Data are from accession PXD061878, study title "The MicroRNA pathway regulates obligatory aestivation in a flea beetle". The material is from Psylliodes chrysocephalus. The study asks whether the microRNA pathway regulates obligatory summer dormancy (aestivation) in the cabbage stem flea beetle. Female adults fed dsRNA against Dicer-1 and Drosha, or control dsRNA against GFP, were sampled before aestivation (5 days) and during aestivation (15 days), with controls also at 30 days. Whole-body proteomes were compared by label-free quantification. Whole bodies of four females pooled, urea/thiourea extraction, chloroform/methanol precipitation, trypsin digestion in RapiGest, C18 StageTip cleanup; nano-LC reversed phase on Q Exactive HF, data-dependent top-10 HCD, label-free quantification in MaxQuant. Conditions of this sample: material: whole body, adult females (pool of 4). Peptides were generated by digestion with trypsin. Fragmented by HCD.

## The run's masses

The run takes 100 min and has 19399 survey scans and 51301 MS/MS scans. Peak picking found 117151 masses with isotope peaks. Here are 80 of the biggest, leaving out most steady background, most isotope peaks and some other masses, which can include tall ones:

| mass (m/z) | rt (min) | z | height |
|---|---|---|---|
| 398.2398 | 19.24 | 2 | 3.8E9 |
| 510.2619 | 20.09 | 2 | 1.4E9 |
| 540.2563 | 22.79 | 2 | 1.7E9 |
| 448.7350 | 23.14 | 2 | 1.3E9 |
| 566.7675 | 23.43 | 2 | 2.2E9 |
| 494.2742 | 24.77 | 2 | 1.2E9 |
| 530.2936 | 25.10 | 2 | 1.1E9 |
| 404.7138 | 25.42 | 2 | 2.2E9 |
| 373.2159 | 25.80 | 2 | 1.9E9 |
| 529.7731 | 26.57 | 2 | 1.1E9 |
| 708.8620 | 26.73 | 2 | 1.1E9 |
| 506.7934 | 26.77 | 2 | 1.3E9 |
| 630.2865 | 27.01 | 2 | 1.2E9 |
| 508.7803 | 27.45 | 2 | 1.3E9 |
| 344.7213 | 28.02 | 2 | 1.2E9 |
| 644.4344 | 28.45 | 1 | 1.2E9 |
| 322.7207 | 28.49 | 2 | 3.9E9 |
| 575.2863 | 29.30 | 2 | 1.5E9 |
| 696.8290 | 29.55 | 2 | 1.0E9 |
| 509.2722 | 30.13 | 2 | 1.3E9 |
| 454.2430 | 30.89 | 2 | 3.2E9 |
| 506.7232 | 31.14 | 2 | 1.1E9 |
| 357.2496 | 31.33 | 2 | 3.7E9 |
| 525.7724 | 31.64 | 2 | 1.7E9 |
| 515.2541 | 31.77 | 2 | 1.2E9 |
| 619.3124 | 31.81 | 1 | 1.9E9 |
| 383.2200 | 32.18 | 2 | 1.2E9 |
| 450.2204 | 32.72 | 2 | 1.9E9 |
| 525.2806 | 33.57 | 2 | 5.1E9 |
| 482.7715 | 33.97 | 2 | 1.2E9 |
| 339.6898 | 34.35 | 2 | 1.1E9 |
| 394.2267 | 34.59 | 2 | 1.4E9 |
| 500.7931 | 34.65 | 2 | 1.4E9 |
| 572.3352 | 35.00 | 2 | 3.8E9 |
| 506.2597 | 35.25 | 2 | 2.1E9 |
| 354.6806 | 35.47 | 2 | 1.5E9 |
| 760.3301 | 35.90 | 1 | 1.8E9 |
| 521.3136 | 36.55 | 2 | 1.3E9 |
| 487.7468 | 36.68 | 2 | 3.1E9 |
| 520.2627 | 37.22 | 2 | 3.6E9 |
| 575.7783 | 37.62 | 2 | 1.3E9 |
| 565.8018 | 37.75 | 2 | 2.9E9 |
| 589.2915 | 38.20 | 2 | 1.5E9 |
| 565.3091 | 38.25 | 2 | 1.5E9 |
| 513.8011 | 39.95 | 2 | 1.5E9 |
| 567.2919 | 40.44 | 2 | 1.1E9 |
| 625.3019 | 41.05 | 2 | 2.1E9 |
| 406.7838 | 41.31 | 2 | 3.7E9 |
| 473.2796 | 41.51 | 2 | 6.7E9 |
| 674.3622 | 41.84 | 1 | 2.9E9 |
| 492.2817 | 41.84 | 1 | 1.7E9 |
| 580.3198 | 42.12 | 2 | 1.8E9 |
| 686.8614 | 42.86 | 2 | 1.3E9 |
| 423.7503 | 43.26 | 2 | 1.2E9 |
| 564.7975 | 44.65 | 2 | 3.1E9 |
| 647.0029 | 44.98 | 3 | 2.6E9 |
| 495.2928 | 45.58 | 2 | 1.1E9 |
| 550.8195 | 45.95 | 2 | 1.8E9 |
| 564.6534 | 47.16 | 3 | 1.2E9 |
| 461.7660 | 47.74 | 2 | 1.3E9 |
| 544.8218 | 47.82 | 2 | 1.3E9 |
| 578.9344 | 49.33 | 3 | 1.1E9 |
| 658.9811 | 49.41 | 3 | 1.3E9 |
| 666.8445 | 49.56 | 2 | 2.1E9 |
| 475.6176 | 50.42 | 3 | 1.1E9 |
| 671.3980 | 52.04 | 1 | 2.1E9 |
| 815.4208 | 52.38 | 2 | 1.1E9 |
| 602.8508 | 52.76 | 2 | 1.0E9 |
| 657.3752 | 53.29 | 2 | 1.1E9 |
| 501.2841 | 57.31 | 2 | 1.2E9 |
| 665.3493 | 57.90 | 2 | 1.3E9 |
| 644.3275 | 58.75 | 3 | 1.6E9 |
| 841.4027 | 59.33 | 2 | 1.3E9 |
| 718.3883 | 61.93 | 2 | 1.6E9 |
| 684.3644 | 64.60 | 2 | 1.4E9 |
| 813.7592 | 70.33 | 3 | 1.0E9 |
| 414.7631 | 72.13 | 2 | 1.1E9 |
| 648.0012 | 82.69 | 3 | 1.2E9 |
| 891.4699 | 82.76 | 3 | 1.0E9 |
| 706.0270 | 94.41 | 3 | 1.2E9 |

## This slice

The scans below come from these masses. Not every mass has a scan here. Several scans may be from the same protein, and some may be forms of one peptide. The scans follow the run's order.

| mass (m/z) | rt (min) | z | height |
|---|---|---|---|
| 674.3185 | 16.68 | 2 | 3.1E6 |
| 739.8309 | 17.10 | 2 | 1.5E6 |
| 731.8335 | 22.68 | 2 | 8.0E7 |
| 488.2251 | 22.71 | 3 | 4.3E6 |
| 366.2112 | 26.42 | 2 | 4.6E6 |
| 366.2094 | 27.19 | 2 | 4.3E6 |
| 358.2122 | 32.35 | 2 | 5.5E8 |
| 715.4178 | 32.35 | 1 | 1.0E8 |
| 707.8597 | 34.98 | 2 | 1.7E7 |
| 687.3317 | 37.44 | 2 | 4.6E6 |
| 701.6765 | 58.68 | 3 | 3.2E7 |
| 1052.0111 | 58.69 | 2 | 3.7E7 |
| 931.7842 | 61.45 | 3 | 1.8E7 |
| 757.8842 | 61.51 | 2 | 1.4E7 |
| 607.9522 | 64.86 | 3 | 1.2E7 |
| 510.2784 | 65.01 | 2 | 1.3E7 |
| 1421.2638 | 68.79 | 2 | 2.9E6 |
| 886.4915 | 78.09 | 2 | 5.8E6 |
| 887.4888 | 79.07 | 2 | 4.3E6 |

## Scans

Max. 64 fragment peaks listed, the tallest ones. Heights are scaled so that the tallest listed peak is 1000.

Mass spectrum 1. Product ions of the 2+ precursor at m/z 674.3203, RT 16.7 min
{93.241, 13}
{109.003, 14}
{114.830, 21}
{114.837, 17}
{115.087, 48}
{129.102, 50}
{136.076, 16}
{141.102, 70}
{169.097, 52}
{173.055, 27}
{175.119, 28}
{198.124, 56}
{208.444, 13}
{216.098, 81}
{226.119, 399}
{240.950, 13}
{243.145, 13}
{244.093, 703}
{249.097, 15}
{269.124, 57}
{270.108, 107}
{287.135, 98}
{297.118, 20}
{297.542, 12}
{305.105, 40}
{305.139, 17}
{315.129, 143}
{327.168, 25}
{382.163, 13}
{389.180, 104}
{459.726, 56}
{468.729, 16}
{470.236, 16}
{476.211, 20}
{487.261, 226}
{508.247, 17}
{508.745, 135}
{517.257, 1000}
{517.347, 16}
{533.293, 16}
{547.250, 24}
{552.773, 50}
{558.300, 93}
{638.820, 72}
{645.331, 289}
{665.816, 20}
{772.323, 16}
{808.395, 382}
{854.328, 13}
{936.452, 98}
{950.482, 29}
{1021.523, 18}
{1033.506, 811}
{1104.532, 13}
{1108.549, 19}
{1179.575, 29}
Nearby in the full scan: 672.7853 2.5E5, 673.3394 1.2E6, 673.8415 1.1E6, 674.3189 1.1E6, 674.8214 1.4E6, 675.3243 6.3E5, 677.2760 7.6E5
Peaks accounted for: 175.119 y1 | 487.261 y4 | 558.300 y5 | 645.331 y6 | 808.395 y7 | 936.452 y8 | 468.729 y8²⁺ | 1033.506 y9 | 517.257 y9²⁺ | 552.773 y10²⁺ | 173.055 b2 | 244.093 b3 | 315.129 b4 | 470.236 y4-NH3 | 459.726 y8-H2O²⁺ | 508.247 y9-H2O²⁺ | 508.745 y9-NH3²⁺ | 297.118 b4-H2O | 772.323 b8-H2O | 216.098 a3 | 287.135 a4 | 141.102 AP-CO internal | 169.097 AP internal | 198.124 PQ-CO internal | 226.119 PQ internal | 389.180 PQY internal | 476.211 PQYS internal | 547.250 PQYSA internal | 136.076 immonium Y
Call: GDAAPQYSAPQSR (firm)
Protein: Collagen IV NC1 domain-containing protein (PSYICH_LOCUS9527, A0A9P0D3D8)

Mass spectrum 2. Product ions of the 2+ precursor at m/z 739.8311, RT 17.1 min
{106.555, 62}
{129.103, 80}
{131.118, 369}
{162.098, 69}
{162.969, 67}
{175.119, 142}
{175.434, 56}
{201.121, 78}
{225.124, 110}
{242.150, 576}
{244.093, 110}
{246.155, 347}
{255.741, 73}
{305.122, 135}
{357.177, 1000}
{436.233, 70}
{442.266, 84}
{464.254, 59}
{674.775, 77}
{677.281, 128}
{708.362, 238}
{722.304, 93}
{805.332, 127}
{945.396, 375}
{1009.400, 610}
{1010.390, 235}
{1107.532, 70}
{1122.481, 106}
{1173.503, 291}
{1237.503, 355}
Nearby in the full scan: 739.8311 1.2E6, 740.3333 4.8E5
Peaks accounted for: 175.119 y1 | 246.155 y2 | 677.281 y6 | 805.332 y7 | 1009.400 y9 | 1122.481 y10 | 1237.503 y11 | 242.150 b2 | 357.177 b3 | 945.396 y9-CH4SO | 1173.503 y11-CH4SO | 674.775 y12-NH3²⁺ | 225.124 b2-NH3 | 244.093 QD internal
Call: LQDIGM[Oxidation]QNSDDAR (firm)
Protein: Fructose-bisphosphate aldolase (PSYICH_LOCUS3347, A0A9P0G8W3)

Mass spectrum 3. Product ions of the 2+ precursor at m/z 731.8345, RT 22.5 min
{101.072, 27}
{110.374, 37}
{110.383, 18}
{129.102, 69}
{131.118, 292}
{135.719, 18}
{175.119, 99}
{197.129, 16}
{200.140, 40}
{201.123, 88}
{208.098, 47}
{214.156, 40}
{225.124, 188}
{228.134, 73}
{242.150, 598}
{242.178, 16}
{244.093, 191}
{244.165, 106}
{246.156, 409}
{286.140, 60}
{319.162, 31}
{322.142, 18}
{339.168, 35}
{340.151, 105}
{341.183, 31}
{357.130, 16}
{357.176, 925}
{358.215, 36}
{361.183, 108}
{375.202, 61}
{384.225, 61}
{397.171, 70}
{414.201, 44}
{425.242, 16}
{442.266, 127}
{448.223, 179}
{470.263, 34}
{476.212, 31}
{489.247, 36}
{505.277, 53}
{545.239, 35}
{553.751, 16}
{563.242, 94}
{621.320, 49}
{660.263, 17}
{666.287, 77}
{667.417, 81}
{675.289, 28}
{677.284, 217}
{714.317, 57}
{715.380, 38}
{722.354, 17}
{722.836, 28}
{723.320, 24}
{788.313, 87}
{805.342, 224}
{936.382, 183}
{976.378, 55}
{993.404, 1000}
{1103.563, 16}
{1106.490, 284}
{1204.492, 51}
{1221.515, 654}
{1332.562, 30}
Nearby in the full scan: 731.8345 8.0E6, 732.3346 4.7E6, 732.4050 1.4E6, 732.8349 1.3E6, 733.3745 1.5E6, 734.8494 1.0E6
Compared with scan 2, the neutral mass is about 15.99 Da lighter. Recurring here: that scan's b2, b3, y1, y2, y6 and y7. Shifted by that mass: that scan's y9 to 993.404, y10 to 1106.490, y11 to 1221.515.
Peaks accounted for: 175.119 y1 | 246.156 y2 | 361.183 y3 | 476.212 y4 | 563.242 y5 | 677.284 y6 | 805.342 y7 | 936.382 y8 | 993.404 y9 | 1106.490 y10 | 553.751 y10²⁺ | 1221.515 y11 | 675.289 y12²⁺ | 242.150 b2 | 357.176 b3 | 470.263 b4 | 660.263 y6-NH3 | 788.313 y7-NH3 | 976.378 y9-NH3 | 1204.492 y11-NH3 | 666.287 y12-H2O²⁺ | 225.124 b2-NH3 | 339.168 b3-H2O | 340.151 b3-NH3 | 214.156 a2 | 442.266 a4 | 723.320 prec-NH3²⁺ | 244.093 QD internal | 286.140 DIG internal | 414.201 QDIG internal | 101.072 immonium Q
Call: LQDIGMQNSDDAR (firm)
Protein: Fructose-bisphosphate aldolase (PSYICH_LOCUS3347, A0A9P0G8W3)

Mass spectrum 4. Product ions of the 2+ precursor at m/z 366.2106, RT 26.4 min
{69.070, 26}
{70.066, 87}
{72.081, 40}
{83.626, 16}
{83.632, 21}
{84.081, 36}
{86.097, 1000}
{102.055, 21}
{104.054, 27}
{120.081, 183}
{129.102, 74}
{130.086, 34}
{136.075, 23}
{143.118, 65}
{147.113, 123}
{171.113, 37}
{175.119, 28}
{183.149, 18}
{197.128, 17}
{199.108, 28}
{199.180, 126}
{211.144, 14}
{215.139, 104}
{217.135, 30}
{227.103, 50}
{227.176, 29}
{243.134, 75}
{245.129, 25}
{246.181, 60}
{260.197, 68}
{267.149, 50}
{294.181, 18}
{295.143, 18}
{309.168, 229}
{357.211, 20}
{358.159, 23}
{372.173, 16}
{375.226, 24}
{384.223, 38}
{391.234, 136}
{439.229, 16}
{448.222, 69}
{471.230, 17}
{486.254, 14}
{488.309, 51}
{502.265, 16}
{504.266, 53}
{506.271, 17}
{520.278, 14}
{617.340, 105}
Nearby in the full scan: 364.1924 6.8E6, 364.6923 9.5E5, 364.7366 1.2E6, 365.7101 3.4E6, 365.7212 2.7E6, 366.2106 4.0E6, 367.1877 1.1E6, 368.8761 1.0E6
Peaks accounted for: 147.113 y1 | 448.222 y4 | 171.113 b2 | 129.102 y1-H2O | 130.086 y1-NH3 | 384.223 y4-CH4SO | 143.118 a2 | 357.211 prec-H2O²⁺ | 183.149 IP-CO internal | 199.180 II-CO internal | 211.144 IP internal | 227.176 II internal | 70.066 immonium P | 84.081 immonium K-NH3 | 86.097 immonium L/I | 104.054 immonium M
Call: GIIPGM[Oxidation]K (good)
Protein: Fructose-bisphosphate aldolase (PSYICH_LOCUS3347, A0A9P0G8W3)

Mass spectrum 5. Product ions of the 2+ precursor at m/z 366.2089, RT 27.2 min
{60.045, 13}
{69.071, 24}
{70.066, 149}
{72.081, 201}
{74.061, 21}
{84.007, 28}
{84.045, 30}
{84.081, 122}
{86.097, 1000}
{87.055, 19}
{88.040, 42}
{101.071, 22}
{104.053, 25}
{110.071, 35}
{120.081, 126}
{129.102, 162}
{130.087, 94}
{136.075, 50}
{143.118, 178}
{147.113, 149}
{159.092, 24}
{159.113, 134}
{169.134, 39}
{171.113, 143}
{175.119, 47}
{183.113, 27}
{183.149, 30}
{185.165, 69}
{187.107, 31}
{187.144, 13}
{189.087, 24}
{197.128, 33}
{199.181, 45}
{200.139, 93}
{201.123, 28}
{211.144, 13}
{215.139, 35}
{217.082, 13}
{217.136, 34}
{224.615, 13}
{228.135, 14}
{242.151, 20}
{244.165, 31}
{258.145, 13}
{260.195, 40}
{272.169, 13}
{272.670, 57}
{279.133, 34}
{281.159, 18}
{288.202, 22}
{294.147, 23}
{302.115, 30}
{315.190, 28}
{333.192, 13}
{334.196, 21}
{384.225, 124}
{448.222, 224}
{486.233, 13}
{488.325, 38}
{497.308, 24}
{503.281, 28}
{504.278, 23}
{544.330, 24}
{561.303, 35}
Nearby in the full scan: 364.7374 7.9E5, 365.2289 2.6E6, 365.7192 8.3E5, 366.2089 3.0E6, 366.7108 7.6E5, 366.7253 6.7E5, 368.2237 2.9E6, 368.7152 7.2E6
Same precursor as scan 4. Shared peaks include scan 4's b2, y1 and y4.
Peaks accounted for: 147.113 y1 | 294.147 y2 | 448.222 y4 | 224.615 y4²⁺ | 561.303 y5 | 281.159 y5²⁺ | 171.113 b2 | 129.102 y1-H2O | 130.087 y1-NH3 | 384.225 y4-CH4SO | 497.308 y5-CH4SO | 143.118 a2 | 183.149 IP-CO internal | 211.144 IP internal | 302.115 PGM[Oxidation] internal | 70.066 immonium P | 84.081 immonium K-NH3 | 86.097 immonium L/I | 104.053 immonium M
Call: GIIPGM[Oxidation]K (good)
Protein: Fructose-bisphosphate aldolase (PSYICH_LOCUS3347, A0A9P0G8W3)

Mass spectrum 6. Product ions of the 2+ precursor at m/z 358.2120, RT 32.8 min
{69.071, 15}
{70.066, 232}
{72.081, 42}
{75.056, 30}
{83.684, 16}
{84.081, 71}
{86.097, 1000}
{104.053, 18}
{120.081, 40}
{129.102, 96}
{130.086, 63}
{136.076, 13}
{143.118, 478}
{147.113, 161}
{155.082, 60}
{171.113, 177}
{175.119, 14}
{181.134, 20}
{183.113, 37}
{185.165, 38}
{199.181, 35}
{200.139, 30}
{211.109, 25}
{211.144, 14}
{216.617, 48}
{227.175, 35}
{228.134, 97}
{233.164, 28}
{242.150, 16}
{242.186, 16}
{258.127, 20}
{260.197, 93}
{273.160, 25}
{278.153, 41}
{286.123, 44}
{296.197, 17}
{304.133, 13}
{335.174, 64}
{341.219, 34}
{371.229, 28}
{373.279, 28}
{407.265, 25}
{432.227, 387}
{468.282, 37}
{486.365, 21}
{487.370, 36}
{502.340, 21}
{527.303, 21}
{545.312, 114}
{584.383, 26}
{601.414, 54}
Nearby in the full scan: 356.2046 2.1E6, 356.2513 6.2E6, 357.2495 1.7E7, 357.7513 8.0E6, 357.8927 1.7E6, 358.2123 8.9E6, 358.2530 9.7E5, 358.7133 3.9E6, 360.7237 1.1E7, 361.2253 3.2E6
Relative to scan 5, the neutral mass is about 15.99 Da lighter. Recurring here: scan 5's b2 and y1. Moved by the same mass, divided by the ion's charge: that scan's y2 to 278.153, y4 to 432.227, y4²⁺ to 216.617, y5 to 545.312, y5²⁺ to 273.160.
Peaks accounted for: 147.113 y1 | 278.153 y2 | 335.174 y3 | 432.227 y4 | 216.617 y4²⁺ | 545.312 y5 | 273.160 y5²⁺ | 171.113 b2 | 129.102 y1-H2O | 130.086 y1-NH3 | 143.118 a2 | 155.082 PG internal | 199.181 II-CO internal | 211.144 IP internal | 227.175 II internal | 286.123 PGM internal | 70.066 immonium P | 84.081 immonium K-NH3 | 86.097 immonium L/I | 104.053 immonium M
Call: GIIPGMK (firm)
Protein: Fructose-bisphosphate aldolase (PSYICH_LOCUS3347, A0A9P0G8W3)

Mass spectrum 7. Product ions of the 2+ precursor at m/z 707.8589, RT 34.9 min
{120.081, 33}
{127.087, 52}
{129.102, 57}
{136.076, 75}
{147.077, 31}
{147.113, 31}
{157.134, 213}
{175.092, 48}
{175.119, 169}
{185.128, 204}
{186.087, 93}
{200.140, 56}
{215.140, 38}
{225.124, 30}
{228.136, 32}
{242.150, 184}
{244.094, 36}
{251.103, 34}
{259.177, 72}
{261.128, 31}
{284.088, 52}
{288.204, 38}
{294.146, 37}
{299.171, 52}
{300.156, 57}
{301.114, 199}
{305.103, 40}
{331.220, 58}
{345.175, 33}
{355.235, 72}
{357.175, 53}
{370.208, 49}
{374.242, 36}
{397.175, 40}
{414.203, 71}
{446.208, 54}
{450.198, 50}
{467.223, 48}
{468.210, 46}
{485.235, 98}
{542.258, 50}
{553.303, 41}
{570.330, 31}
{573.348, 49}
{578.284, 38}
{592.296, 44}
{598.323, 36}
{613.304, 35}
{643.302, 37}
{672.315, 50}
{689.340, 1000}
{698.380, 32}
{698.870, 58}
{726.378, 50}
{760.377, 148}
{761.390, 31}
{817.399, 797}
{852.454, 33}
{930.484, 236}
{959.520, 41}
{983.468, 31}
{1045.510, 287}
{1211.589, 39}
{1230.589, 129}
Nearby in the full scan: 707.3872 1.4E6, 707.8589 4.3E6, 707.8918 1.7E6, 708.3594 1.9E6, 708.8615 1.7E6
Peaks accounted for: 175.119 y1 | 288.204 y2 | 689.340 y6 | 760.377 y7 | 817.399 y8 | 930.484 y9 | 1045.510 y10 | 1230.589 y12 | 185.128 b2 | 242.150 b3 | 370.208 b4 | 485.235 b5 | 598.323 b6 | 726.378 b8 | 672.315 y6-NH3 | 578.284 y11-H2O²⁺ | 467.223 b5-H2O | 468.210 b5-NH3 | 157.134 a2 | 698.380 a8 | 186.087 GQ internal | 244.094 QD internal | 299.171 LGQ internal | 301.114 GQD internal | 357.175 QDL internal
Call: ALGQDLGAPGSC[Carbamidomethyl]LR (firm)
Protein: Collagen IV NC1 domain-containing protein (PSYICH_LOCUS9527, A0A9P0D3D8)

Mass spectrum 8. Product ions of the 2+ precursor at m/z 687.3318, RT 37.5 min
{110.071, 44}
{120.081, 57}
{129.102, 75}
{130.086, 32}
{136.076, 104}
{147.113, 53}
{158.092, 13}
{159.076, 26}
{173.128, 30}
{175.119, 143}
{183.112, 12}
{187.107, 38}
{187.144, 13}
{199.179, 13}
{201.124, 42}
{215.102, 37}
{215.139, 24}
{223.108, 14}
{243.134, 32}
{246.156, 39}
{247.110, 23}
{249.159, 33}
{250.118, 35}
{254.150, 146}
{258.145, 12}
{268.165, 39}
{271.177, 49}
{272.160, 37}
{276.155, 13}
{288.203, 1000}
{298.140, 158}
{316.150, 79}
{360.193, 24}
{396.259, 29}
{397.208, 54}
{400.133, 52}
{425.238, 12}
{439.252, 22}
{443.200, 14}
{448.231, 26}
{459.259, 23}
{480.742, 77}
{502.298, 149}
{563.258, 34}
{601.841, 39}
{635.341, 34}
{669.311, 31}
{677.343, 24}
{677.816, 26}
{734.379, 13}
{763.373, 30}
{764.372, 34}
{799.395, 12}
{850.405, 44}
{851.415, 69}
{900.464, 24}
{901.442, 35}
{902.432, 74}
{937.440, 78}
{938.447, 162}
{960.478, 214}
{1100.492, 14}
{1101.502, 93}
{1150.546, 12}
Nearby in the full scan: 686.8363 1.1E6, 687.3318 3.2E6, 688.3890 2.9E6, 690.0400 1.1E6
Peaks accounted for: 175.119 y1 | 288.203 y2 | 448.231 y3 | 563.258 y4 | 763.373 y6 | 850.405 y7 | 937.440 y8 | 1100.492 y9 | 159.076 b2 | 272.160 b3 | 158.092 y1-NH3 | 271.177 y2-NH3 | 254.150 b3-H2O | 677.816 prec-NH3²⁺ | 173.128 SI-CO internal | 183.112 SI-H2O internal | 187.144 TL-CO internal | 201.124 SI internal | 215.139 TL internal | 298.140 SID-H2O internal | 316.150 SID internal | 136.076 immonium Y | 764.372 y6 13C | 851.415 y7 13C | 938.447 y8 13C | 1101.502 y9 13C
Call: GTLYSSSIDC[Carbamidomethyl]LR isolated at M+2 (good)
Protein: Mitochondrial uncoupling protein 4 (PSYICH_LOCUS13519, A0A9P0D6Z4)

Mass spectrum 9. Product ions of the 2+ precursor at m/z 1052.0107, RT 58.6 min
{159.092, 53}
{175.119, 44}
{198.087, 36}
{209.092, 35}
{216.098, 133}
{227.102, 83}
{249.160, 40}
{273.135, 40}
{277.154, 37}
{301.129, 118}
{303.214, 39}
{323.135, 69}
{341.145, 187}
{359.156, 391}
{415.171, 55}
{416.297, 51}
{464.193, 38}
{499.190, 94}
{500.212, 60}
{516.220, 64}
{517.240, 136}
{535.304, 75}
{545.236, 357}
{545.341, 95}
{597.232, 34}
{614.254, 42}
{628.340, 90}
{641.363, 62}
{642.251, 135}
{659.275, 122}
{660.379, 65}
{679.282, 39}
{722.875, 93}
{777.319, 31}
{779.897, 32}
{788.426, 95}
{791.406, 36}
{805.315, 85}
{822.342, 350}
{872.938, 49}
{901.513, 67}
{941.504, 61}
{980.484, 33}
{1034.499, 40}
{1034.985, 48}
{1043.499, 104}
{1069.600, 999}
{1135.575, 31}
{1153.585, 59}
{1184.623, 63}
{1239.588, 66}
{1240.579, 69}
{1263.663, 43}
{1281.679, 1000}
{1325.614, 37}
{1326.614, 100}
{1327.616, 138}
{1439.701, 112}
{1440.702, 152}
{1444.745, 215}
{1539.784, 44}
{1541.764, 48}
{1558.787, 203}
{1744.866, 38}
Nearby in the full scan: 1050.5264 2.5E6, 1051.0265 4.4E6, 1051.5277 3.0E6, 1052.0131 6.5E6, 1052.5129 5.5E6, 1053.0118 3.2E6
Peaks accounted for: 303.214 y2 | 416.297 y3 | 545.341 y4 | 788.426 y6 | 901.513 y7 | 1069.600 y9 | 535.304 y9²⁺ | 1184.623 y10 | 1281.679 y11 | 1444.745 y12 | 722.875 y12²⁺ | 1558.787 y13 | 779.897 y13²⁺ | 1744.866 y14 | 872.938 y14²⁺ | 980.484 y16²⁺ | 359.156 b3 | 545.236 b4 | 659.275 b5 | 822.342 b6 | 1263.663 y11-H2O | 1541.764 y13-NH3 | 227.102 b2-H2O | 341.145 b3-H2O | 642.251 b5-NH3 | 805.315 b6-NH3 | 517.240 a4 | 1043.499 prec-NH3²⁺ | 198.087 TN-H2O internal | 216.098 TN internal | 273.135 NW-CO internal | 301.129 NW internal | 415.171 NWN internal | 464.193 WNY internal | 516.220 TNWN internal | 159.092 immonium W
Call: [Acetyl]-TTNWNYPDPALQDELRK (firm)
Protein: Fructose-bisphosphate aldolase (PSYICH_LOCUS3347, A0A9P0G8W3)

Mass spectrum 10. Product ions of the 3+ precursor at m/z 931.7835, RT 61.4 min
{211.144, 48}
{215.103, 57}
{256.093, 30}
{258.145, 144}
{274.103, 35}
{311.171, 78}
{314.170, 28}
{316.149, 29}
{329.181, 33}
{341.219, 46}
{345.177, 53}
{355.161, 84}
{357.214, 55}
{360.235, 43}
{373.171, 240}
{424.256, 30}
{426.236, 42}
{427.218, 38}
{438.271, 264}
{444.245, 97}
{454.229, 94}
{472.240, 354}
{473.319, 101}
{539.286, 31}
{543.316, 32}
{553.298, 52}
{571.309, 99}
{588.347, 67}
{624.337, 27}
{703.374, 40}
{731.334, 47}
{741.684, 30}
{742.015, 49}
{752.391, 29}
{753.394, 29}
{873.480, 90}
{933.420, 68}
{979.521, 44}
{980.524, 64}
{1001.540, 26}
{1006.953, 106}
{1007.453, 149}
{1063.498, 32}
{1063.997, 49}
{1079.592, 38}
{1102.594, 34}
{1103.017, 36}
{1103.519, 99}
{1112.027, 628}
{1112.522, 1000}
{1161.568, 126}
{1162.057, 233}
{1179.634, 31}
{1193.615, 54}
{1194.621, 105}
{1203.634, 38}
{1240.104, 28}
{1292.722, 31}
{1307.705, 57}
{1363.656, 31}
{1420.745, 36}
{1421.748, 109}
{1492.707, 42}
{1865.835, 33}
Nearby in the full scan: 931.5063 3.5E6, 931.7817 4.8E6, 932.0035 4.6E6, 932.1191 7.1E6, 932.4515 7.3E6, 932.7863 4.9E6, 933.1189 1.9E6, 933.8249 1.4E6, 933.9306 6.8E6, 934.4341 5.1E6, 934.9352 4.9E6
Peaks accounted for: 360.235 y3 | 473.319 y4 | 588.347 y5 | 703.374 y6 | 873.480 y8 | 1001.540 y9 | 1102.594 y10 | 1203.634 y11 | 1363.656 y12 | 1492.707 y13 | 1865.835 y17 | 933.420 y17²⁺ | 1006.953 y18²⁺ | 1063.498 y19²⁺ | 1112.027 y20²⁺ | 215.103 b2 | 316.149 b3 | 373.171 b4 | 472.240 b5 | 571.309 b6 | 1103.017 y20-H2O²⁺ | 1103.519 y20-NH3²⁺ | 355.161 b4-H2O | 454.229 b5-H2O | 553.298 b6-H2O | 345.177 a4 | 444.245 a5 | 543.316 a6 | 211.144 PL internal | 256.093 DTG-H2O internal | 258.145 TGV internal | 274.103 DTG internal | 357.214 TGVV internal | 1007.453 y18²⁺ 13C | 1063.997 y19²⁺ 13C | 1112.522 y20²⁺ 13C
Call: VDTGVVPLFGSNDEC[Carbamidomethyl]TTQGLDDLGKR (firm)
Protein: Fructose-bisphosphate aldolase (PSYICH_LOCUS3347, A0A9P0G8W3)
Another precursor seems to contribute: AGLSINLDVNIQGEPPPK (2+), giving 329.181 b4 | 341.219 y3 | 438.271 y4 | 624.337 y6 | 752.391 y7 | 979.521 y9 | 1193.615 y11 | 1420.745 y13

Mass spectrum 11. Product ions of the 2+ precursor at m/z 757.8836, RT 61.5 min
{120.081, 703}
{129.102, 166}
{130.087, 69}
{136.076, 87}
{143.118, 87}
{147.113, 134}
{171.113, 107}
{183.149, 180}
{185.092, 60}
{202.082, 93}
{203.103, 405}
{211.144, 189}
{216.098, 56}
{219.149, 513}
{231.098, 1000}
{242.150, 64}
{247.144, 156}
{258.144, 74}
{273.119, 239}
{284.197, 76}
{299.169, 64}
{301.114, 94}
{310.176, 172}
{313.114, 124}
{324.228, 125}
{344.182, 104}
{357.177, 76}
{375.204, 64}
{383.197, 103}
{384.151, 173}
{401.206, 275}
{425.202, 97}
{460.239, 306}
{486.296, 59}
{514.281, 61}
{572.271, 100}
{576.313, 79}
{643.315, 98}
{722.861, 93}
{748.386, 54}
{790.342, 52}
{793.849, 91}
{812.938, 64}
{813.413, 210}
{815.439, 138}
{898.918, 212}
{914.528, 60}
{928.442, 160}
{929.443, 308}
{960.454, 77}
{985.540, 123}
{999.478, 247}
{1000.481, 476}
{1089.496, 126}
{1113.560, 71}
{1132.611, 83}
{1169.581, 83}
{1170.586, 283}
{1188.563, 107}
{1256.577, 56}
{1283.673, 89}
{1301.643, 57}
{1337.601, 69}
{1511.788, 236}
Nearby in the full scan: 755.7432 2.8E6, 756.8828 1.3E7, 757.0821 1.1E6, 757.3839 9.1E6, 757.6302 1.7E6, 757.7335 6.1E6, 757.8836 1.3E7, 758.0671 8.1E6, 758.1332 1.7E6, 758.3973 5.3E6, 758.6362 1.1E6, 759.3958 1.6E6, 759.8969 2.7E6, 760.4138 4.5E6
Peaks accounted for: no ion series assigned
Call: no reliable match

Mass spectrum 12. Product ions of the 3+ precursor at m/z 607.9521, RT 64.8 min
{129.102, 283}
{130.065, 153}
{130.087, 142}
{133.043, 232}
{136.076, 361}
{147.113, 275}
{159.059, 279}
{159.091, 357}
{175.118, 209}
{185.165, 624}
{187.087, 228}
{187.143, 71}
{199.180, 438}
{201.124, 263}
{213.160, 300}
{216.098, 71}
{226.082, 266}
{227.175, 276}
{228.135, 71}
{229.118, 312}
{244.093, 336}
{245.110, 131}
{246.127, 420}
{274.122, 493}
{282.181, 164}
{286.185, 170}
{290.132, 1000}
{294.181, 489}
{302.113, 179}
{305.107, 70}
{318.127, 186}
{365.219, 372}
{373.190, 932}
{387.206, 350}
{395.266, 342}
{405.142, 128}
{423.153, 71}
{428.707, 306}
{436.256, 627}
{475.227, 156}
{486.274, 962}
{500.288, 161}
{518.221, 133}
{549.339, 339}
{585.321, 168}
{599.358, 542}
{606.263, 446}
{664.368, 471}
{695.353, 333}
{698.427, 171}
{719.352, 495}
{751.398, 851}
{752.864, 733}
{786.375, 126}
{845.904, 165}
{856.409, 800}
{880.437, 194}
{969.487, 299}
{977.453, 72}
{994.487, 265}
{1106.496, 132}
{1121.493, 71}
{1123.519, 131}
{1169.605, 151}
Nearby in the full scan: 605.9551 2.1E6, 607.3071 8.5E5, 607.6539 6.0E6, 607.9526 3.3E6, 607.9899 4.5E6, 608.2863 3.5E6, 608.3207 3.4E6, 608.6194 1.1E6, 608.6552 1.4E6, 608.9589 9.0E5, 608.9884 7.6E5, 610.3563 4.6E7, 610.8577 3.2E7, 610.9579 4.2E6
Peaks accounted for: 175.118 y1 | 475.227 y4 | 606.263 y5 | 719.352 y6 | 856.409 y7 | 428.707 y7²⁺ | 969.487 y8 | 1169.605 y10 | 695.353 y12²⁺ | 752.864 y13²⁺ | 845.904 y14²⁺ | 318.127 b2 | 290.132 a2 | 423.153 DGYS internal | 136.076 immonium Y | 159.091 immonium W
Call: MWDGYSLLHIMGNER (firm)
Protein: Collagen IV NC1 domain-containing protein (PSYICH_LOCUS9527, A0A9P0D3D8)
Another precursor seems to contribute: LVC[Carbamidomethyl]IIVENESDIAAFK (3+), giving 147.113 y1 | 213.160 b2 | 294.181 y2 | 365.219 y3 | 373.190 b3 | 436.256 y4 | 486.274 b4 | 549.339 y5 | 599.358 b5 | 664.368 y6 | 698.427 b6 | 751.398 y7 | 880.437 y8 | 994.487 y9 | 1123.519 y10

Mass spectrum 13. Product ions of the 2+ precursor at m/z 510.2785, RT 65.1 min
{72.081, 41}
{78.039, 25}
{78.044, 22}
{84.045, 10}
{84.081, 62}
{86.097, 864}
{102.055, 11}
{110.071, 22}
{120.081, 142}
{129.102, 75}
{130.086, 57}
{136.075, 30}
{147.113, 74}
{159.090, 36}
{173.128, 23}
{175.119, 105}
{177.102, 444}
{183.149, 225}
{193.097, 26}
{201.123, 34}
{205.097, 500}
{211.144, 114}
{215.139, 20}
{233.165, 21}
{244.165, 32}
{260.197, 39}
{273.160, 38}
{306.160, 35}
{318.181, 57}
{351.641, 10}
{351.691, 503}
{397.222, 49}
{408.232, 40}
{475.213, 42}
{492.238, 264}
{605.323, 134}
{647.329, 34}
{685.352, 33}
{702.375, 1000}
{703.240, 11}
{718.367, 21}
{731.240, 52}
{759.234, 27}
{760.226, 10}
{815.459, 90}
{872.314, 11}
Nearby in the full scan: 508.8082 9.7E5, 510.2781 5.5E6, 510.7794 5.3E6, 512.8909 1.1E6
Peaks accounted for: 175.119 y1 | 306.160 y2 | 492.238 y3 | 605.323 y4 | 702.375 y5 | 351.691 y5²⁺ | 815.459 y6 | 408.232 y6²⁺ | 205.097 b2 | 318.181 b3 | 475.213 y3-NH3 | 685.352 y5-NH3 | 397.222 b4-H2O | 177.102 a2 | 183.149 LP-CO internal | 211.144 LP internal | 86.097 immonium L/I | 120.081 immonium F | 159.090 immonium W
Call: GFLPIWMR (firm)
Protein: Mitochondrial uncoupling protein 4 (PSYICH_LOCUS13519, A0A9P0D6Z4)

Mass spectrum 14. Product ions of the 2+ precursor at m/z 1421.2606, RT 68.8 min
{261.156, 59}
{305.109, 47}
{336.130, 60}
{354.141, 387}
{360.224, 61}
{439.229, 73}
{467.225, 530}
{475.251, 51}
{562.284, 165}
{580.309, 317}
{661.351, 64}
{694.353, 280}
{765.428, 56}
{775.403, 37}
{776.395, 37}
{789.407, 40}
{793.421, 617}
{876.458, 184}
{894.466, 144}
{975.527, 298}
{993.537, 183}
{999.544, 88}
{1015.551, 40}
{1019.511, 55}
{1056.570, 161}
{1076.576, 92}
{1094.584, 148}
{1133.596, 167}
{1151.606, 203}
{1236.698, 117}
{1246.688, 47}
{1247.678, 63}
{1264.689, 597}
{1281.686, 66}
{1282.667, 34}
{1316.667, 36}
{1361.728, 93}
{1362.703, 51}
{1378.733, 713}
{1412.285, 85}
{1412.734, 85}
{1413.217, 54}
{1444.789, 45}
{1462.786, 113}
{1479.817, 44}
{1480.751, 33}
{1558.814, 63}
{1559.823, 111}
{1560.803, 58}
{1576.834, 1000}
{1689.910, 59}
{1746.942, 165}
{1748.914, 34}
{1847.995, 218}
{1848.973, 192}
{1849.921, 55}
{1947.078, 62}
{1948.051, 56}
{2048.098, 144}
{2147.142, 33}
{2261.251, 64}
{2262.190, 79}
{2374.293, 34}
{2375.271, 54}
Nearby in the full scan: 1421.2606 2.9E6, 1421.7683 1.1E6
Peaks accounted for: no ion series assigned
Call: none found

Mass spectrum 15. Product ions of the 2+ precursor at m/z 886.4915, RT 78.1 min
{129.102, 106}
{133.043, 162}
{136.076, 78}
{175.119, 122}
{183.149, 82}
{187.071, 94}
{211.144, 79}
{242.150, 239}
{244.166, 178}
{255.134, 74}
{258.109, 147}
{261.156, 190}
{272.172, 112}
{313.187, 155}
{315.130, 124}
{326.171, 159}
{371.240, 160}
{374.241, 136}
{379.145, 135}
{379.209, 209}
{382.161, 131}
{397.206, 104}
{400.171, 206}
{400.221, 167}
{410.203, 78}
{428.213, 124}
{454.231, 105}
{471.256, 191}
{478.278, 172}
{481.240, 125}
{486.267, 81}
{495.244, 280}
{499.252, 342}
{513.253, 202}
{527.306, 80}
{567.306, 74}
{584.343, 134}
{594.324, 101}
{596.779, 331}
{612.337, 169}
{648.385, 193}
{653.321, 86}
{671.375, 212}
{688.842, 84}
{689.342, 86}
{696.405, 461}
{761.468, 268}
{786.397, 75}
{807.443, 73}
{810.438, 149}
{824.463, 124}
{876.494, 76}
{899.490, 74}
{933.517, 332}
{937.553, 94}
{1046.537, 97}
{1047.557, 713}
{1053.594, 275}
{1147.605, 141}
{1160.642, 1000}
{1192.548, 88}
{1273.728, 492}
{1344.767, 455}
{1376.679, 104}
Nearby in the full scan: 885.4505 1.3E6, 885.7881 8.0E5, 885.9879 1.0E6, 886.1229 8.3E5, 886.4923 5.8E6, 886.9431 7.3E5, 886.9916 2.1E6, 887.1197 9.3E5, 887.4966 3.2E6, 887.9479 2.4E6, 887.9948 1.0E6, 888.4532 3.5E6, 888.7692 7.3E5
Peaks accounted for: 175.119 y1 | 379.209 y3 | 478.278 y4 | 648.385 y6 | 761.468 y7 | 876.494 y8 | 933.517 y9 | 1047.557 y10 | 1160.642 y11 | 1273.728 y12 | 1344.767 y13 | 187.071 b2 | 258.109 b3 | 315.130 b4 | 428.213 b5 | 499.252 b6 | 612.337 b7 | 410.203 b5-H2O | 481.240 b6-H2O | 594.324 b7-H2O | 400.221 a5 | 471.256 a6 | 584.343 a7 | 242.150 AGL internal | 313.187 AGLA internal
Call: GEAGLAILNGDIGIVGFR (firm)
Protein: Collagen IV NC1 domain-containing protein (PSYICH_LOCUS9527, A0A9P0D3D8)
Another precursor seems to contribute: AFC[Carbamidomethyl]FVTFLDPEVAQK (2+), giving 379.145 b3 | 671.375 y6 | 786.397 y7 | 899.490 y8 | 1147.605 y10

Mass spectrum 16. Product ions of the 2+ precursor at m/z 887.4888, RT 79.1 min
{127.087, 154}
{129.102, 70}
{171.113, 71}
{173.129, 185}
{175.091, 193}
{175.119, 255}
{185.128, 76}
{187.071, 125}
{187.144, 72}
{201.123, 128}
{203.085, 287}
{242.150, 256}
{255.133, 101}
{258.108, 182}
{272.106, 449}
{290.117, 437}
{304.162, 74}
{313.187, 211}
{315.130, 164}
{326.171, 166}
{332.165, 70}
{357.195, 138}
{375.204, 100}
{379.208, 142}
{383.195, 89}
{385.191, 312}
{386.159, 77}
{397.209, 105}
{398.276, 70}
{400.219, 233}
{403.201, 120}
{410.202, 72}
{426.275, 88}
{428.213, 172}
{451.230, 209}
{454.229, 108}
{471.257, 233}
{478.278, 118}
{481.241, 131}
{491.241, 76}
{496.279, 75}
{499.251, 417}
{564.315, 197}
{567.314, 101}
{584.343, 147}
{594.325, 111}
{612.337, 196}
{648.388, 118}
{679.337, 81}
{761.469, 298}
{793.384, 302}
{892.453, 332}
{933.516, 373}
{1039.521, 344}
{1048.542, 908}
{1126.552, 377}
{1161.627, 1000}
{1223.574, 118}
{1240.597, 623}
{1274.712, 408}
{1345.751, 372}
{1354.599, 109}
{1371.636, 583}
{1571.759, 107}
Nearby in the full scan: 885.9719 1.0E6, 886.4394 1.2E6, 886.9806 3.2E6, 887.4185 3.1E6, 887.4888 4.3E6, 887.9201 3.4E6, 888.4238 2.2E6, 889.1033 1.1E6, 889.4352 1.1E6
Peaks accounted for: 175.119 y1 | 379.208 y3 | 478.278 y4 | 648.388 y6 | 761.469 y7 | 933.516 y9 | 1048.542 y10 | 1161.627 y11 | 1274.712 y12 | 1345.751 y13 | 187.071 b2 | 258.108 b3 | 315.130 b4 | 428.213 b5 | 499.251 b6 | 612.337 b7 | 410.202 b5-H2O | 481.241 b6-H2O | 594.325 b7-H2O | 400.219 a5 | 471.257 a6 | 584.343 a7 | 242.150 AGL internal | 313.187 AGLA internal
Call: GEAGLAILN[Deamidated]GDIGIVGFR isolated at M+1 (good)
Protein: Collagen IV NC1 domain-containing protein (PSYICH_LOCUS9527, A0A9P0D3D8)

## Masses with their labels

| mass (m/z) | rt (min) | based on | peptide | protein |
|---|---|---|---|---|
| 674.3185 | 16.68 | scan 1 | GDAAPQYSAPQSR | Collagen IV NC1 domain-containing protein (A0A9P0D3D8) |
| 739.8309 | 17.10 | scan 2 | LQDIGM[Oxidation]QNSDDAR | Fructose-bisphosphate aldolase (A0A9P0G8W3) |
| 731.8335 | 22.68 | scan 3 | LQDIGMQNSDDAR | Fructose-bisphosphate aldolase (A0A9P0G8W3) |
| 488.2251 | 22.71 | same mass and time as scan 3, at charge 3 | LQDIGMQNSDDAR | Fructose-bisphosphate aldolase (A0A9P0G8W3) |
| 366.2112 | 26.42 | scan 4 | GIIPGM[Oxidation]K | Fructose-bisphosphate aldolase (A0A9P0G8W3) |
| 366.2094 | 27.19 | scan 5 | GIIPGM[Oxidation]K | Fructose-bisphosphate aldolase (A0A9P0G8W3) |
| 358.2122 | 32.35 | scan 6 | GIIPGMK | Fructose-bisphosphate aldolase (A0A9P0G8W3) |
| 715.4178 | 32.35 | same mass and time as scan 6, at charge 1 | GIIPGMK | Fructose-bisphosphate aldolase (A0A9P0G8W3) |
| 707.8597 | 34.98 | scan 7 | ALGQDLGAPGSC[Carbamidomethyl]LR | Collagen IV NC1 domain-containing protein (A0A9P0D3D8) |
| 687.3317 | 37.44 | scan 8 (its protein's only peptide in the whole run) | GTLYSSSIDC[Carbamidomethyl]LR isolated at M+2 | Mitochondrial uncoupling protein 4 (A0A9P0D6Z4) (rests on one peptide) |
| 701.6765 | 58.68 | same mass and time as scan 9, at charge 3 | [Acetyl]-TTNWNYPDPALQDELRK | Fructose-bisphosphate aldolase (A0A9P0G8W3) |
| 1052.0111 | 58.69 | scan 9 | [Acetyl]-TTNWNYPDPALQDELRK | Fructose-bisphosphate aldolase (A0A9P0G8W3) |
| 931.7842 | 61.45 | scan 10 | VDTGVVPLFGSNDEC[Carbamidomethyl]TTQGLDDLGKR | Fructose-bisphosphate aldolase (A0A9P0G8W3) |
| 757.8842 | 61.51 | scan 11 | unlabelled | - |
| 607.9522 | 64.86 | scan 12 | MWDGYSLLHIMGNER | Collagen IV NC1 domain-containing protein (A0A9P0D3D8) |
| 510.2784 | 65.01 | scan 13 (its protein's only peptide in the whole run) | GFLPIWMR | Mitochondrial uncoupling protein 4 (A0A9P0D6Z4) (rests on one peptide) |
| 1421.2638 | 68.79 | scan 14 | unlabelled | - |
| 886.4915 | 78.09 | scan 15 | GEAGLAILNGDIGIVGFR | Collagen IV NC1 domain-containing protein (A0A9P0D3D8) |
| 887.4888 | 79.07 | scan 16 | GEAGLAILN[Deamidated]GDIGIVGFR isolated at M+1 | Collagen IV NC1 domain-containing protein (A0A9P0D3D8) |

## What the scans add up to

- Scans 1, 7, 12, 15 and 16: 4 peptides of Collagen IV NC1 domain-containing protein (PSYICH_LOCUS9527, A0A9P0D3D8). These scans cover residues 831-848, 1524-1536 and 1559-1587 of its 1874 residues.
- Scans 2, 3, 4, 5, 6, 9 and 10: 4 peptides of Fructose-bisphosphate aldolase (PSYICH_LOCUS3347, A0A9P0G8W3). These scans cover residues 2-18, 44-56 and 102-134 of its 364 residues.
- Scans 8 and 13: 2 peptides of Mitochondrial uncoupling protein 4 (PSYICH_LOCUS13519, A0A9P0D6Z4). These scans cover residues 263-274 and 288-295 of its 319 residues.